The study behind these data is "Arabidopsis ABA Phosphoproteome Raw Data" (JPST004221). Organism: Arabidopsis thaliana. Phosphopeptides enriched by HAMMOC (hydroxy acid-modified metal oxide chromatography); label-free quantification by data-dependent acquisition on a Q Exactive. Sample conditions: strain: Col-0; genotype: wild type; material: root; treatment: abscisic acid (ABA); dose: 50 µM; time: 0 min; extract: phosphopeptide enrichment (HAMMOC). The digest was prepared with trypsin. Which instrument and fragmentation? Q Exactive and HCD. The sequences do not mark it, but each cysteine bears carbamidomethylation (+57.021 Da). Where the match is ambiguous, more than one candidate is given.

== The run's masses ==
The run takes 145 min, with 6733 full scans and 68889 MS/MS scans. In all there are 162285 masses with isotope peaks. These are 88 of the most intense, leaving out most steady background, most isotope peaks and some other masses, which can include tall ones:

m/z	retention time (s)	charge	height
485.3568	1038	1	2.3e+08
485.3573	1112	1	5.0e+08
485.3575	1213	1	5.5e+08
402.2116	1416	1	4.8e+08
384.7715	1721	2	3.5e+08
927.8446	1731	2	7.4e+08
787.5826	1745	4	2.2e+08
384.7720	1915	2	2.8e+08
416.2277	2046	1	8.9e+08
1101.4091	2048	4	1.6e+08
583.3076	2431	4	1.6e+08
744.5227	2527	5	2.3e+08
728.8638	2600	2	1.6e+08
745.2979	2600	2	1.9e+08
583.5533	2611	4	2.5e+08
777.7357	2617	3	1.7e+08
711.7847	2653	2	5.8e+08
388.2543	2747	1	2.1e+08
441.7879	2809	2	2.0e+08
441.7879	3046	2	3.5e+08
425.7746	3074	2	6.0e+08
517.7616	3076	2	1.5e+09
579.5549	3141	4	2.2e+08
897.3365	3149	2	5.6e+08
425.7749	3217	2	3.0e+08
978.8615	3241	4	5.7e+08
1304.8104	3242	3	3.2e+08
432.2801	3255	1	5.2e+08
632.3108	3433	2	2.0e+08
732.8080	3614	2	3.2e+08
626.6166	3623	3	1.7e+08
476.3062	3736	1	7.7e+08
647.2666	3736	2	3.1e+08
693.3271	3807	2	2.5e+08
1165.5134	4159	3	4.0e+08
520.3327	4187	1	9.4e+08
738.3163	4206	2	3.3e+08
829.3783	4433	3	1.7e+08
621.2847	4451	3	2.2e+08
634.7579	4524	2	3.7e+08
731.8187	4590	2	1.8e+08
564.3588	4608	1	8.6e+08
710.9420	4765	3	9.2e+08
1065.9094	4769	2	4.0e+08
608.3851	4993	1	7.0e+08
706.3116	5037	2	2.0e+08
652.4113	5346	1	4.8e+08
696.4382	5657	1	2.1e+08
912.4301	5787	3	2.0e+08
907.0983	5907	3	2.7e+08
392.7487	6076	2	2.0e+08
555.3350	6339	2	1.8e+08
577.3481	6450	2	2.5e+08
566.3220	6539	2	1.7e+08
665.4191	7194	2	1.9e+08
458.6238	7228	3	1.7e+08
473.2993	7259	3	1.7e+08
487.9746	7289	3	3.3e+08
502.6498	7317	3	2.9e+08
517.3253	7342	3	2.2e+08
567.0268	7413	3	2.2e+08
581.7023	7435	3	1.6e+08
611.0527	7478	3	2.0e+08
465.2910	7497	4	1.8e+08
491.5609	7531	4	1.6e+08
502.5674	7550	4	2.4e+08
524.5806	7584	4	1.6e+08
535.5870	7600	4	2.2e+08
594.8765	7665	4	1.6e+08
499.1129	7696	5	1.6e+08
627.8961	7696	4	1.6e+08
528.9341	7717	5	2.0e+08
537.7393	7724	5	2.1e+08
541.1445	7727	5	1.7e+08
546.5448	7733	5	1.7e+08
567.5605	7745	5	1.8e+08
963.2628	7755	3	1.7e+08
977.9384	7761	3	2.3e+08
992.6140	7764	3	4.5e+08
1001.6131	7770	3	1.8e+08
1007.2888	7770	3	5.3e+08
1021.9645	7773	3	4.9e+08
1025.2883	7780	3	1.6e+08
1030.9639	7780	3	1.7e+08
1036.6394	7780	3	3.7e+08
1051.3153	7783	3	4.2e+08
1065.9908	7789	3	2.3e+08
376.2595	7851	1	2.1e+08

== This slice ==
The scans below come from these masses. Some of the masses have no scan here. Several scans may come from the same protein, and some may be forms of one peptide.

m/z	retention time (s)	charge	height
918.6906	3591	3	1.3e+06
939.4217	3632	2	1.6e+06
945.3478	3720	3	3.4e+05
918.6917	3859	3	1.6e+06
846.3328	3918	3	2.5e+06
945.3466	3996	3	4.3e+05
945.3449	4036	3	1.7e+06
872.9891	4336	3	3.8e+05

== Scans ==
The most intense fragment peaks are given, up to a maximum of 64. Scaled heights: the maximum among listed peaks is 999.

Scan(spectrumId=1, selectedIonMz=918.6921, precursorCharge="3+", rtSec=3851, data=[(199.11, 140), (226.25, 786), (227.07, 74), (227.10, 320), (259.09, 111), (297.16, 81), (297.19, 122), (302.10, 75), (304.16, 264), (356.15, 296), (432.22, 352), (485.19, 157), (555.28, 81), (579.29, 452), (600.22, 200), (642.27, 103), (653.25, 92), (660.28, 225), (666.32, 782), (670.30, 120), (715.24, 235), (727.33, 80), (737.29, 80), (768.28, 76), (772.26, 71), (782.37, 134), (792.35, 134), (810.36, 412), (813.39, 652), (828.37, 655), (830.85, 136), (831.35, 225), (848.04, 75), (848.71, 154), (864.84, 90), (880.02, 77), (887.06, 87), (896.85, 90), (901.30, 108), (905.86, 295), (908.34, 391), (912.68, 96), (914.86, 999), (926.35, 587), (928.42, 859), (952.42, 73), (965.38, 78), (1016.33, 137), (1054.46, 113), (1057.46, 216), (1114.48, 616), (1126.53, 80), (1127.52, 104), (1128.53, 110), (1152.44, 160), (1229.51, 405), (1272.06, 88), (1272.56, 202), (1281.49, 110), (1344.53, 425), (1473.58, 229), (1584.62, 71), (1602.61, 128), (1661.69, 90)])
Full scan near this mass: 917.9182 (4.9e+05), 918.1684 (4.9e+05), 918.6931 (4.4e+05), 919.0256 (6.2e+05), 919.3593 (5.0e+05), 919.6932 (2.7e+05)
Best candidate: S[Phospho]VKEEDGTPEEEDDGEDFSFQER
Certainty: 99%
Close rivals: none close
Peaks accounted for:
mz,ion
199.11,internal-TP
227.10,internal-PE
259.09,internal-EE
297.19,b3-H3PO4
302.10,internal-EDG
304.16,y2
356.15,internal-PEE
432.22,y3
485.19,internal-PEEE
555.28,b5-H3PO4
579.29,y4
600.22,internal-PEEED
653.25,b5
666.32,y5
670.30,b6-H3PO4
715.24,internal-PEEEDD
727.33,b7-H3PO4
737.29,y12++
768.28,b6
813.39,y6
828.37,b8-H3PO4
864.84,b16-H3PO4++
905.86,y15-H2O++
908.34,b8-H2O
912.68,prec-H2O+++
914.86,y15++
926.35,b8
928.42,y7
965.38,y16++
1054.46,b10-H3PO4
1057.46,y8
1114.48,y9
1152.44,b10
1229.51,y10
1281.49,b11
1344.53,y11
1473.58,y12
1584.62,y13-H2O
1602.61,y13

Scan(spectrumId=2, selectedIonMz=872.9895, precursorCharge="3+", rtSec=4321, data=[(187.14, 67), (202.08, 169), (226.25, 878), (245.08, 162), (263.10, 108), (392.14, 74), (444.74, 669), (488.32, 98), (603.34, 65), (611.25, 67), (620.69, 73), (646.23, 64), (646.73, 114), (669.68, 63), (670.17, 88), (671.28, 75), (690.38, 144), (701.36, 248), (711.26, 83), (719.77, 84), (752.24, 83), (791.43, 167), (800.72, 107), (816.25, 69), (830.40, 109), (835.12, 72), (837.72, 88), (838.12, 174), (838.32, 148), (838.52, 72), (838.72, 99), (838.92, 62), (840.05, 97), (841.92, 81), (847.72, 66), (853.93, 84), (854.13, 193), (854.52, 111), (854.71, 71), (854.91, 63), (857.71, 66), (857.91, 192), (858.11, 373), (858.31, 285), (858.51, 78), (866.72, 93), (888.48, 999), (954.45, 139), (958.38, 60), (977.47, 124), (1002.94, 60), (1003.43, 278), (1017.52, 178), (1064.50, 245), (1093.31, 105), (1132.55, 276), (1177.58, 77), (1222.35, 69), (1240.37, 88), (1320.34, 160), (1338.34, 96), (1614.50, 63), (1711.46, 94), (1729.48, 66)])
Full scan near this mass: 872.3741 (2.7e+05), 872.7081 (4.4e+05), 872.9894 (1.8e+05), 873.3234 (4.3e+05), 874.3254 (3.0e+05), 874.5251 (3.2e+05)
Best candidate: EES[Phospho]RDS[Phospho]DDDEFDEPTSDTLVR
Certainty: 90%
Close rivals: none close
Peaks accounted for:
mz,ion
392.14,internal-DEF
444.74,y8++
488.32,y4
603.34,y5
620.69,b10-H3PO4++
669.68,b10++
670.17,b10++ M+1
690.38,y6
791.43,y7
800.72,b12++
816.25,b13-H3PO4++
888.48,y8
1017.52,y9
1132.55,y10
1240.37,b10-H3PO4
1320.34,b10-H2O
1338.34,b10
1711.46,b13-H2O
1729.48,b13

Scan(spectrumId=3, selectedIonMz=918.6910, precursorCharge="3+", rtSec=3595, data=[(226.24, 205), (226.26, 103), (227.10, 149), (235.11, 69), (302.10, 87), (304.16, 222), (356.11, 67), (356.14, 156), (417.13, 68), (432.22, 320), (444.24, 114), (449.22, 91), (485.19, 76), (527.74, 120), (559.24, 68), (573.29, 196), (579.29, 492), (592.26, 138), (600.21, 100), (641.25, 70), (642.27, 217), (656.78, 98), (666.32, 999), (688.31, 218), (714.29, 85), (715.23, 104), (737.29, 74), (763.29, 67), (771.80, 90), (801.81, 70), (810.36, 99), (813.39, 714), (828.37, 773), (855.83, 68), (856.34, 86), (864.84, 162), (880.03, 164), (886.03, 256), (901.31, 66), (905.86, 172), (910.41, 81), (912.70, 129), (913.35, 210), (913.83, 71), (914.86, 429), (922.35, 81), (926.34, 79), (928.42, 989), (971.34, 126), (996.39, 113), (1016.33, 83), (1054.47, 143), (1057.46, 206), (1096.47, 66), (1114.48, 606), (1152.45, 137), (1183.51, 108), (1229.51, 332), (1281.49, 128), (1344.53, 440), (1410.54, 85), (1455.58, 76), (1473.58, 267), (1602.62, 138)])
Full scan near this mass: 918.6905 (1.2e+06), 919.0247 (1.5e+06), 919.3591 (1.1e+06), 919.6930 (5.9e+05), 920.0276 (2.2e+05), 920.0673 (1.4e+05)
Same precursor as scan 1, but 4 min earlier. A modification may sit on another residue here, which would move the fragments between the two sites. Shared peaks include scan 1's y8, y9, y10, y11, y12, y12++, y13 and y15++.
Best candidate: SVKEEDGT[Phospho]PEEEDDGEDFSFQER
Certainty: 99%
Close rivals: none close
Peaks accounted for:
mz,ion
227.10,internal-PE
235.11,internal-FS
302.10,internal-EDG
304.16,y2
356.14,internal-PEE
417.13,internal-EDDG
432.22,y3
444.24,b4
485.19,internal-PEEE
527.74,b10-H3PO4++
573.29,b5
579.29,y4
592.26,b11-H3PO4++
600.21,internal-PEEED
641.25,b11++
656.78,b12-H3PO4++
666.32,y5
688.31,b6
714.29,b13-H3PO4++
737.29,y12++
771.80,b14-H3PO4++
801.81,y13++
813.39,y6
828.37,b8-H3PO4
864.84,b16-H3PO4++
886.03,prec-H3PO4+++
905.86,y15-H2O++
910.41,y7-H2O
913.83,b16++
914.86,y15++
922.35,b17-H3PO4++
926.34,b8
928.42,y7
971.34,b17++
1054.47,b10-H3PO4
1057.46,y8
1096.47,y9-H2O
1114.48,y9
1152.45,b10
1183.51,b11-H3PO4
1229.51,y10
1281.49,b11
1344.53,y11
1473.58,y12
1602.62,y13

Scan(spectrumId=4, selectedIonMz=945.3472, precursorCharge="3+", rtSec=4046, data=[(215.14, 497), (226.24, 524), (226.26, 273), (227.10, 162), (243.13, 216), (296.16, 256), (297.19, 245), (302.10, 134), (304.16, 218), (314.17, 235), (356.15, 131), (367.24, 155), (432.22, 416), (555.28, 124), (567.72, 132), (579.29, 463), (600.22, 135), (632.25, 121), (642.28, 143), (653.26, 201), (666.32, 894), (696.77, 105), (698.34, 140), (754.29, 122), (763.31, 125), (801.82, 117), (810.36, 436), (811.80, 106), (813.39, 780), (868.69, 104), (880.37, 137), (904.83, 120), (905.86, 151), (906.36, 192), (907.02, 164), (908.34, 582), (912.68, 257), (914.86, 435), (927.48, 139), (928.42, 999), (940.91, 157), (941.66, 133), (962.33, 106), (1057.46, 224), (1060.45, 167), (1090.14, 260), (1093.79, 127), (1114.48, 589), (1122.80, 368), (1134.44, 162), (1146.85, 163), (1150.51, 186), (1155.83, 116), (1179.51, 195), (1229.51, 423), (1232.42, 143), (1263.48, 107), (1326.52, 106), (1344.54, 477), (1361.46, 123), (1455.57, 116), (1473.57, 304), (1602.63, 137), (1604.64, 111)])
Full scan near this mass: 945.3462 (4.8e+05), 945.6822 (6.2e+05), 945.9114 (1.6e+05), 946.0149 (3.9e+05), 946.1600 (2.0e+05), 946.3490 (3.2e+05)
Against scan 1, this peptide measures about 79.97 Da heavier. Recurring here: that scan's y7, y8, y9, y10, y11, y12, y13 and y15++. Moved by the same mass: that scan's b10 to 1232.42, b11 to 1361.46.
Best candidate: S[Phospho]VKEEDGT[Phospho]PEEEDDGEDFSFQER
Certainty: 99%
Close rivals: none close
Peaks accounted for:
mz,ion
227.10,internal-PE
297.19,b3-H3PO4
302.10,internal-EDG
304.16,y2
356.15,internal-PEE
432.22,y3
555.28,b5-H3PO4
567.72,b10-H3PO4++
579.29,y4
600.22,internal-PEEED
632.25,b11-H3PO4++
653.26,b5
666.32,y5
696.77,b12-H3PO4++
801.82,y13++
811.80,b14-H3PO4++
813.39,y6
904.83,b16-H3PO4++
905.86,y15-H2O++
906.36,y15-NH3++
908.34,b8-H3PO4
912.68,prec-H3PO4+++
914.86,y15++
928.42,y7
962.33,b17-H3PO4++
1057.46,y8
1114.48,y9
1134.44,b10-H3PO4
1229.51,y10
1232.42,b10
1263.48,b11-H3PO4
1326.52,y11-H2O
1344.54,y11
1361.46,b11
1455.57,y12-H2O
1473.57,y12
1602.63,y13

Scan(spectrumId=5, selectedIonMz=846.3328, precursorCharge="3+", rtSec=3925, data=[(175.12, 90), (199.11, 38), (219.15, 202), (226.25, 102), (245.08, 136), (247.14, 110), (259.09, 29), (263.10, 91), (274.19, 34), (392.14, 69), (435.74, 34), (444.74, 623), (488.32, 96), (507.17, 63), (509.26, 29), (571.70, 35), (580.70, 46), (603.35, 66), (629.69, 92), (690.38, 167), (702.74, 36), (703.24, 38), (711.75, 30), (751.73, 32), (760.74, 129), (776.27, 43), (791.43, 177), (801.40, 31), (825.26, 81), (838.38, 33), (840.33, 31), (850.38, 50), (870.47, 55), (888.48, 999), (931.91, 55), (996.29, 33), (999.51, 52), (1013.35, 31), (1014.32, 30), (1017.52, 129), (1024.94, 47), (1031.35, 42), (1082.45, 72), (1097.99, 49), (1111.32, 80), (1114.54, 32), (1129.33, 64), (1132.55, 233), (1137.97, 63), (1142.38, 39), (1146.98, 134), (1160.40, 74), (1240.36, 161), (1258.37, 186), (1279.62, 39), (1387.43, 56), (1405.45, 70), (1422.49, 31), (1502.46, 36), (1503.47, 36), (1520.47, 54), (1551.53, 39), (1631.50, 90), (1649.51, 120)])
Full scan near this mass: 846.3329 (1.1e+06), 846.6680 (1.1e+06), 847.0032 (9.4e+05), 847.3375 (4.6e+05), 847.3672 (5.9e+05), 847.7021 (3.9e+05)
Relative to scan 2, the neutral mass is about 79.97 Da lighter. Shared peaks include scan 2's y4, y5, y6, y7, y8, y8++, y9 and y10. Shifted by that mass, divided by the ion's charge: that scan's b10 to 1258.37, b10++ to 629.69, b12++ to 760.74, b13 to 1649.51.
Best candidate: EESRDS[Phospho]DDDEFDEPTSDTLVR
Certainty: 50%
Close rivals: EES[Phospho]RDSDDDEFDEPTSDTLVR, 45%
Positional isomers that this scan does not fully resolve.
Peaks accounted for, assuming the first:
mz,ion
175.12,y1
199.11,internal-PT
245.08,internal-DE
259.09,b2
263.10,internal-FD
274.19,y2
392.14,internal-DEF
435.74,y8-H2O++
444.74,y8++
488.32,y4
507.17,internal-DDEF
509.26,y9++
580.70,b10-H3PO4++
603.35,y5
629.69,b10++
690.38,y6
711.75,b12-H3PO4++
751.73,b12-H2O++
760.74,b12++
776.27,b13-H3PO4++
791.43,y7
825.26,b13++
840.33,prec-H2O+++
870.47,y8-H2O
888.48,y8
996.29,b8-H2O
999.51,y9-H2O
1017.52,y9
1031.35,b9-H3PO4
1111.32,b9-H2O
1114.54,y10-H2O
1129.33,b9
1132.55,y10
1160.40,b10-H3PO4
1240.36,b10-H2O
1258.37,b10
1279.62,y11
1387.43,b11-H2O
1405.45,b11
1422.49,b12-H3PO4
1502.46,b12-H2O
1503.47,b12-H2O M+1
1520.47,b12
1551.53,b13-H3PO4
1631.50,b13-H2O
1649.51,b13

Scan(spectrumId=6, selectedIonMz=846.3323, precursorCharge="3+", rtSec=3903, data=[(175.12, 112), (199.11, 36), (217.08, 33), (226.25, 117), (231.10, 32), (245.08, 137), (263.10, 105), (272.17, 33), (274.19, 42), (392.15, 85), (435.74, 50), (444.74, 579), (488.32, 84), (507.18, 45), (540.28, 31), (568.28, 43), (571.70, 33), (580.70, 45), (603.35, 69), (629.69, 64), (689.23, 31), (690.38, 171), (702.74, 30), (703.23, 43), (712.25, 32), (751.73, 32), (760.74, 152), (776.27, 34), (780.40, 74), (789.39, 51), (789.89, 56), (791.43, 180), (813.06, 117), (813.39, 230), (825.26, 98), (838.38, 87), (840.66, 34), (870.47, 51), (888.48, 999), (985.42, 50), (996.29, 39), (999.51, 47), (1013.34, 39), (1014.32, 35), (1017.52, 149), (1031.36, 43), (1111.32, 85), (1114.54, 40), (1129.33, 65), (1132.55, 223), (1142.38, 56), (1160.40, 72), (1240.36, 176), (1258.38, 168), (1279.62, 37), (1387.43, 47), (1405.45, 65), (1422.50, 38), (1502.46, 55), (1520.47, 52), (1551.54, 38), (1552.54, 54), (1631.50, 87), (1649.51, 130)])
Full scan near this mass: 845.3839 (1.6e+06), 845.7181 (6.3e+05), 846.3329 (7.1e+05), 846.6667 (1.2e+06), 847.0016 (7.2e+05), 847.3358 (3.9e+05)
Relative to scan 2, this peptide measures about 79.97 Da lighter. Shared peaks include scan 2's y4, y5, y6, y7, y8, y8++, y9 and y10. Shifted by that mass, divided by the ion's charge: that scan's b10 to 1258.38, b10++ to 629.69, b12++ to 760.74, b13 to 1649.51.
Best candidate: EESRDS[Phospho]DDDEFDEPTSDTLVR
Certainty: 55%
Close rivals: EES[Phospho]RDSDDDEFDEPTSDTLVR, 45%
Positional isomers that this scan does not fully resolve.
Peaks accounted for, assuming the first:
mz,ion
175.12,y1
199.11,internal-PT
217.08,internal-ES
231.10,a2
245.08,internal-DE
263.10,internal-FD
274.19,y2
392.15,internal-DEF
435.74,y8-H2O++
444.74,y8++
488.32,y4
507.18,internal-DDEF
580.70,b10-H3PO4++
603.35,y5
629.69,b10++
690.38,y6
703.23,b11++
751.73,b12-H2O++
760.74,b12++
776.27,b13-H3PO4++
791.43,y7
825.26,b13++
840.66,prec-NH3+++
870.47,y8-H2O
888.48,y8
996.29,b8-H2O
999.51,y9-H2O
1017.52,y9
1031.36,b9-H3PO4
1111.32,b9-H2O
1114.54,y10-H2O
1129.33,b9
1132.55,y10
1160.40,b10-H3PO4
1240.36,b10-H2O
1258.38,b10
1279.62,y11
1387.43,b11-H2O
1405.45,b11
1422.50,b12-H3PO4
1502.46,b12-H2O
1520.47,b12
1551.54,b13-H3PO4
1552.54,b13-H3PO4 M+1
1631.50,b13-H2O
1649.51,b13

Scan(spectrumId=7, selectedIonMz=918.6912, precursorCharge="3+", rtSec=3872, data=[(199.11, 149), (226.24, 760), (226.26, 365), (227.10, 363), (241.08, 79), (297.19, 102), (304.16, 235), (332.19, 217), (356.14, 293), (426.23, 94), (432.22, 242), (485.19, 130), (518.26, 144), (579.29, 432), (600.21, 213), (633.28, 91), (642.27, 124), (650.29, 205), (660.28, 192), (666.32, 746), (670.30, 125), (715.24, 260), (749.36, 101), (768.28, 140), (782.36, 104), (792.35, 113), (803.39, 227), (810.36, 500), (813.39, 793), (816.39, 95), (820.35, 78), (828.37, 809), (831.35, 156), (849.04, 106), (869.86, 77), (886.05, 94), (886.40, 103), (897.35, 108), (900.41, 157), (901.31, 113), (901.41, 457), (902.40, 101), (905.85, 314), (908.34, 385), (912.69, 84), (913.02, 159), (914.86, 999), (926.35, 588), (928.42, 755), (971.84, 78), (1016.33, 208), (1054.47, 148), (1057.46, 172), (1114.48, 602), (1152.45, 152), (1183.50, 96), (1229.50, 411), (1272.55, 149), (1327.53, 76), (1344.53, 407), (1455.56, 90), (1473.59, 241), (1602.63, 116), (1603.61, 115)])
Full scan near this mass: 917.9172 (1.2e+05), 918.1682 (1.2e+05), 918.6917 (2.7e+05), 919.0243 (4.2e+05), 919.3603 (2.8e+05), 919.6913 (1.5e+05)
Same precursor as scan 3, but 5 min later. A modification may sit on another residue here, which would move the fragments between the two sites. The peaks in common include scan 3's y7, y8, y9, y10, y11, y12, y13 and y15++.
Best candidate: S[Phospho]VKEEDGTPEEEDDGEDFSFQER
Certainty: 99%
Close rivals: none close
Peaks accounted for:
mz,ion
199.11,internal-TP
227.10,internal-PE
297.19,b3-H3PO4
304.16,y2
356.14,internal-PEE
426.23,b4-H3PO4
432.22,y3
485.19,internal-PEEE
579.29,y4
600.21,internal-PEEED
666.32,y5
670.30,b6-H3PO4
715.24,internal-PEEEDD
768.28,b6
813.39,y6
828.37,b8-H3PO4
905.85,y15-H2O++
908.34,b8-H2O
912.69,prec-H2O+++
913.02,prec-NH3+++
914.86,y15++
926.35,b8
928.42,y7
1054.47,b10-H3PO4
1057.46,y8
1114.48,y9
1152.45,b10
1229.50,y10
1344.53,y11
1455.56,y12-H2O
1473.59,y12
1602.63,y13

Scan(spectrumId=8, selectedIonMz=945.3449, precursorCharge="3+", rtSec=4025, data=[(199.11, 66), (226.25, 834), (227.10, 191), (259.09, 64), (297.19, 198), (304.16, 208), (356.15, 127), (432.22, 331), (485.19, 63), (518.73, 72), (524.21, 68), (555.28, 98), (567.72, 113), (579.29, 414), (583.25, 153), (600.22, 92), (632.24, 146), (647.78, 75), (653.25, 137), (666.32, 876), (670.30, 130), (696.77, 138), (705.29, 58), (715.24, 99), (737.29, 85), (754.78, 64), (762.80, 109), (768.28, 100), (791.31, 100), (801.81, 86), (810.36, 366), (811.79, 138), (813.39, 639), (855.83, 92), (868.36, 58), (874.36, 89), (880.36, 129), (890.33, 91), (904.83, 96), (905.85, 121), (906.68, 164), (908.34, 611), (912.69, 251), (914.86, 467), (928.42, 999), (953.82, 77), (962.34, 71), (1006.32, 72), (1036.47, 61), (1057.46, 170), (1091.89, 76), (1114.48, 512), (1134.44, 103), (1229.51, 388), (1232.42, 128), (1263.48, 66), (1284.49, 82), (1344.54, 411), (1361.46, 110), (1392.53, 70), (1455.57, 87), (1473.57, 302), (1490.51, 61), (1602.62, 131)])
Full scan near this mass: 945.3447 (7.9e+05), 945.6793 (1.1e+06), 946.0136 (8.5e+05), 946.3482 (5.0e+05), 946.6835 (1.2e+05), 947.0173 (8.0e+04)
Same precursor as scan 4 and at about the same time. The peaks in common include scan 4's y8, y9, y10, y11, y12, y13, y13++ and y15++.
Best candidate: S[Phospho]VKEEDGT[Phospho]PEEEDDGEDFSFQER
Certainty: 99%
Close rivals: none close
Peaks accounted for:
mz,ion
199.11,internal-PE-CO
227.10,internal-PE
259.09,internal-EE
297.19,b3-H3PO4
304.16,y2
356.15,internal-PEE
432.22,y3
485.19,internal-PEEE
524.21,b4
555.28,b5-H3PO4
567.72,b10-H3PO4++
579.29,y4
600.22,internal-PEEED
632.24,b11-H3PO4++
653.25,b5
666.32,y5
670.30,b6-H3PO4
696.77,b12-H3PO4++
715.24,internal-PEEEDD
737.29,y12++
768.28,b6
801.81,y13++
811.79,b14-H3PO4++
813.39,y6
904.83,b16-H3PO4++
905.85,y15-H2O++
908.34,b8-H3PO4
912.69,prec-H3PO4+++
914.86,y15++
928.42,y7
953.82,b16++
962.34,b17-H3PO4++
1006.32,b8
1057.46,y8
1114.48,y9
1134.44,b10-H3PO4
1229.51,y10
1232.42,b10
1263.48,b11-H3PO4
1284.49,y21++
1344.54,y11
1361.46,b11
1392.53,b12-H3PO4
1455.57,y12-H2O
1473.57,y12
1490.51,b12
1602.62,y13

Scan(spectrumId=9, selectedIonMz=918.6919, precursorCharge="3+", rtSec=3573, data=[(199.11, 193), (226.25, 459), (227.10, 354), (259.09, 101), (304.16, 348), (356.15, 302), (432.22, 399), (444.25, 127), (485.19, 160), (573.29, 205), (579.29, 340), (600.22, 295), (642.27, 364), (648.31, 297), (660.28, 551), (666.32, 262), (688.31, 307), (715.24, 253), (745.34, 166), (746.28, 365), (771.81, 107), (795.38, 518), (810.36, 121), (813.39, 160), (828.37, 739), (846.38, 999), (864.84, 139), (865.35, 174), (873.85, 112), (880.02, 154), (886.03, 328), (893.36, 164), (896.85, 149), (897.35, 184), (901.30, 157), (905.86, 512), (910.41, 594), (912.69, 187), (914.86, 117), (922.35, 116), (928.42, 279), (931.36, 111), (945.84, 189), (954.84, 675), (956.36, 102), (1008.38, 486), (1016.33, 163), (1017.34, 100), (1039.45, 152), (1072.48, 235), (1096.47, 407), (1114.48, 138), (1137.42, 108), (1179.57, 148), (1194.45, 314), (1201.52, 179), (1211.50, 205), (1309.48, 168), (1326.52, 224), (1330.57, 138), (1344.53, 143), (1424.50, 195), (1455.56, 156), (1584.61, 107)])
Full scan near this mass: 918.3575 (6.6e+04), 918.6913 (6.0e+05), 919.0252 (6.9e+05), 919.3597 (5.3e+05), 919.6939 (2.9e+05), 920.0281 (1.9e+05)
The same precursor as scan 1, but 5 min earlier. A modification may sit on another residue here, which would move the fragments between the two sites. Shared peaks include scan 1's y2, y3 and y4.
Best candidate: SVKEEDGTPEEEDDGEDFS[Phospho]FQER
Certainty: 99%
Close rivals: none close
Peaks accounted for:
mz,ion
199.11,internal-TP
227.10,internal-PE
259.09,internal-EE
304.16,y2
356.15,internal-PEE
432.22,y3
444.25,b4
485.19,internal-PEEE
573.29,b5
579.29,y4
600.22,internal-PEEED
648.31,y5-H3PO4
688.31,b6
715.24,internal-PEEEDD
745.34,b7
746.28,y5
771.81,b14-H2O++
795.38,y6-H3PO4
828.37,b8-H2O
846.38,b8
864.84,b16-H2O++
865.35,b16-H2O++ M+1
873.85,b16++
886.03,prec-H3PO4+++
893.36,y6
905.86,y15-H3PO4++
910.41,y7-H3PO4
912.69,prec-H2O+++
922.35,b17-H2O++
931.36,b17++
945.84,y15-H2O++
954.84,y15++
1008.38,y7
1039.45,y8-H3PO4
1072.48,b10
1096.47,y9-H3PO4
1137.42,y8
1194.45,y9
1201.52,b11
1211.50,y10-H3PO4
1309.48,y10
1326.52,y11-H3PO4
1330.57,b12
1424.50,y11
1455.56,y12-H3PO4
1584.61,y13-H3PO4

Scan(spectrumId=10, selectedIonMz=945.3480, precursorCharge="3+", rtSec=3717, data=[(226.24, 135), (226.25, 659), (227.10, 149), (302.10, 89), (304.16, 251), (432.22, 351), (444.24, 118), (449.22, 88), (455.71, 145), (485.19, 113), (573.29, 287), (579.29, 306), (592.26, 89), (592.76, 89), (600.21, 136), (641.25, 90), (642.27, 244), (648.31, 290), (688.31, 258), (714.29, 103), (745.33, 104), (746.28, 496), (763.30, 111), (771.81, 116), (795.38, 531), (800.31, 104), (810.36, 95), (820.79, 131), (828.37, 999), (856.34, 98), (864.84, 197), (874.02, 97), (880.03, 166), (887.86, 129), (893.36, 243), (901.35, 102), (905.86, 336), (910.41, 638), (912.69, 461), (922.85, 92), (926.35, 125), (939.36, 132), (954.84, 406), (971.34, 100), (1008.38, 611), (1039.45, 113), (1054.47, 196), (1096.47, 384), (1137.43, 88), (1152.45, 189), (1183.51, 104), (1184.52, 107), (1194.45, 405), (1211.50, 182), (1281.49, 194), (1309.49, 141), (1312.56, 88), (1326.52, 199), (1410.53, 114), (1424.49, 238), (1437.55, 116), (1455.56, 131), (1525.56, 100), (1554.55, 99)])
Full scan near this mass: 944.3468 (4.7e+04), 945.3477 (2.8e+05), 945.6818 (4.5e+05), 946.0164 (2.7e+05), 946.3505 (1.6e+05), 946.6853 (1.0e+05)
Same precursor as scan 4, but 5 min earlier. A modification may sit on another residue here, which would move the fragments between the two sites. The peaks in common include scan 4's y2, y3 and y4.
Best candidate: SVKEEDGT[Phospho]PEEEDDGEDFS[Phospho]FQER
Certainty: 99%
Close rivals: none close
Peaks accounted for:
mz,ion
227.10,internal-PE
302.10,internal-EDG
304.16,y2
432.22,y3
444.24,b4
455.71,y7-H3PO4++
485.19,internal-PEEE
573.29,b5
579.29,y4
592.26,b11-H3PO4++
592.76,b11-H3PO4++ M+1
600.21,internal-PEEED
641.25,b11++
648.31,y5-H3PO4
688.31,b6
714.29,b13-H3PO4++
745.33,b7
746.28,y5
771.81,b14-H3PO4++
795.38,y6-H3PO4
800.31,b15-H3PO4++
820.79,b14++
828.37,b8-H3PO4
864.84,b16-H3PO4++
893.36,y6
905.86,y15-H3PO4++
910.41,y7-H3PO4
912.69,prec-H3PO4+++
926.35,b8
954.84,y15++
971.34,b17++
1008.38,y7
1039.45,y8-H3PO4
1054.47,b10-H3PO4
1096.47,y9-H3PO4
1137.43,y8
1152.45,b10
1183.51,b11-H3PO4
1184.52,b11-H3PO4 M+1
1194.45,y9
1211.50,y10-H3PO4
1281.49,b11
1309.49,y10
1312.56,b12-H3PO4
1326.52,y11-H3PO4
1410.53,b12
1424.49,y11
1455.56,y12-H3PO4
1525.56,b13

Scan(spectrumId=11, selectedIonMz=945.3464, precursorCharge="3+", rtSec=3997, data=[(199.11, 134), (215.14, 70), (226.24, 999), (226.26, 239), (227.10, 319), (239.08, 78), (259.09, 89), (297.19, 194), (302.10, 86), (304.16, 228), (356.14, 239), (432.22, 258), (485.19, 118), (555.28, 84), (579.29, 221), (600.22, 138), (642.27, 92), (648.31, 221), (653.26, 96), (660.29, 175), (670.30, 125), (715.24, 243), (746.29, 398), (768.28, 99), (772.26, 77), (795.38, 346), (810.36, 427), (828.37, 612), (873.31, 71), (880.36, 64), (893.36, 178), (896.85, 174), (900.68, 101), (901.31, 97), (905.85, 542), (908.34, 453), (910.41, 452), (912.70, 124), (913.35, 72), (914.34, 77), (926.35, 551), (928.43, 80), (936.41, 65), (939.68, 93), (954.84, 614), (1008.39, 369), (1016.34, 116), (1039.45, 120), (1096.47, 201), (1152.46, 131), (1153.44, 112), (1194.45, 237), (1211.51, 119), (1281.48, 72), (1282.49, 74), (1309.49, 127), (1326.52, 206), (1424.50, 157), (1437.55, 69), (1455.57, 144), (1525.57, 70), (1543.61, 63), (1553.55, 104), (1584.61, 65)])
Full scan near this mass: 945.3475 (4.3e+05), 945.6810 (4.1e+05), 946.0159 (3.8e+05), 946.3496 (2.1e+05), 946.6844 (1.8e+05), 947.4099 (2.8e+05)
The same precursor as scan 4. A modification may sit on another residue here, which would move the fragments between the two sites. The peaks in common include scan 4's b5, y2, y3 and y4.
Best candidate: S[Phospho]VKEEDGTPEEEDDGEDFS[Phospho]FQER
Certainty: 99%
Close rivals: none close
Peaks accounted for:
mz,ion
199.11,internal-TP
227.10,internal-PE
239.08,a2
259.09,internal-EE
297.19,b3-H3PO4
302.10,internal-EDG
304.16,y2
356.14,internal-PEE
432.22,y3
485.19,internal-PEEE
555.28,b5-H3PO4
579.29,y4
600.22,internal-PEEED
648.31,y5-H3PO4
653.26,b5
670.30,b6-H3PO4
715.24,internal-PEEEDD
746.29,y5
768.28,b6
795.38,y6-H3PO4
828.37,b8-H3PO4
893.36,y6
905.85,y15-H3PO4++
908.34,b8-H2O
910.41,y7-H3PO4
912.70,prec-H3PO4+++
926.35,b8
939.68,prec-NH3+++
954.84,y15++
1008.39,y7
1039.45,y8-H3PO4
1096.47,y9-H3PO4
1152.46,b10
1194.45,y9
1211.51,y10-H3PO4
1281.48,b11
1282.49,b11 M+1
1309.49,y10
1326.52,y11-H3PO4
1424.50,y11
1455.57,y12-H3PO4
1525.57,b13
1553.55,y12
1584.61,y13-H3PO4

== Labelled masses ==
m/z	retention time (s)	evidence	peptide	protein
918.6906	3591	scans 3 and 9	SVKEEDGTPEEEDDGEDFS[Phospho]FQER	Uncharacterized protein (A0A5S9X1S9)
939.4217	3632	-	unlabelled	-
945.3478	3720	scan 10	SVKEEDGT[Phospho]PEEEDDGEDFS[Phospho]FQER	Uncharacterized protein (A0A5S9X1S9)
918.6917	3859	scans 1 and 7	S[Phospho]VKEEDGTPEEEDDGEDFSFQER	Uncharacterized protein (A0A5S9X1S9)
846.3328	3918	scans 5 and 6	EESRDS[Phospho]DDDEFDEPTSDTLVR (site uncertain)	Uncharacterized protein (A0A5S9X1S9)
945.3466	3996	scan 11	S[Phospho]VKEEDGTPEEEDDGEDFS[Phospho]FQER	Uncharacterized protein (A0A5S9X1S9)
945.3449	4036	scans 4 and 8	S[Phospho]VKEEDGT[Phospho]PEEEDDGEDFSFQER	Uncharacterized protein (A0A5S9X1S9)
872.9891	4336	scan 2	EES[Phospho]RDS[Phospho]DDDEFDEPTSDTLVR	Uncharacterized protein (A0A5S9X1S9)

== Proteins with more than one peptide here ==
- Scans 1, 2, 3, 4, 5, 6, 7, 8, 9, 10 and 11: 2 peptides of Uncharacterized protein (C24_LOCUS8954, A0A5S9X1S9). These scans cover residues 199-242 of its 745 residues.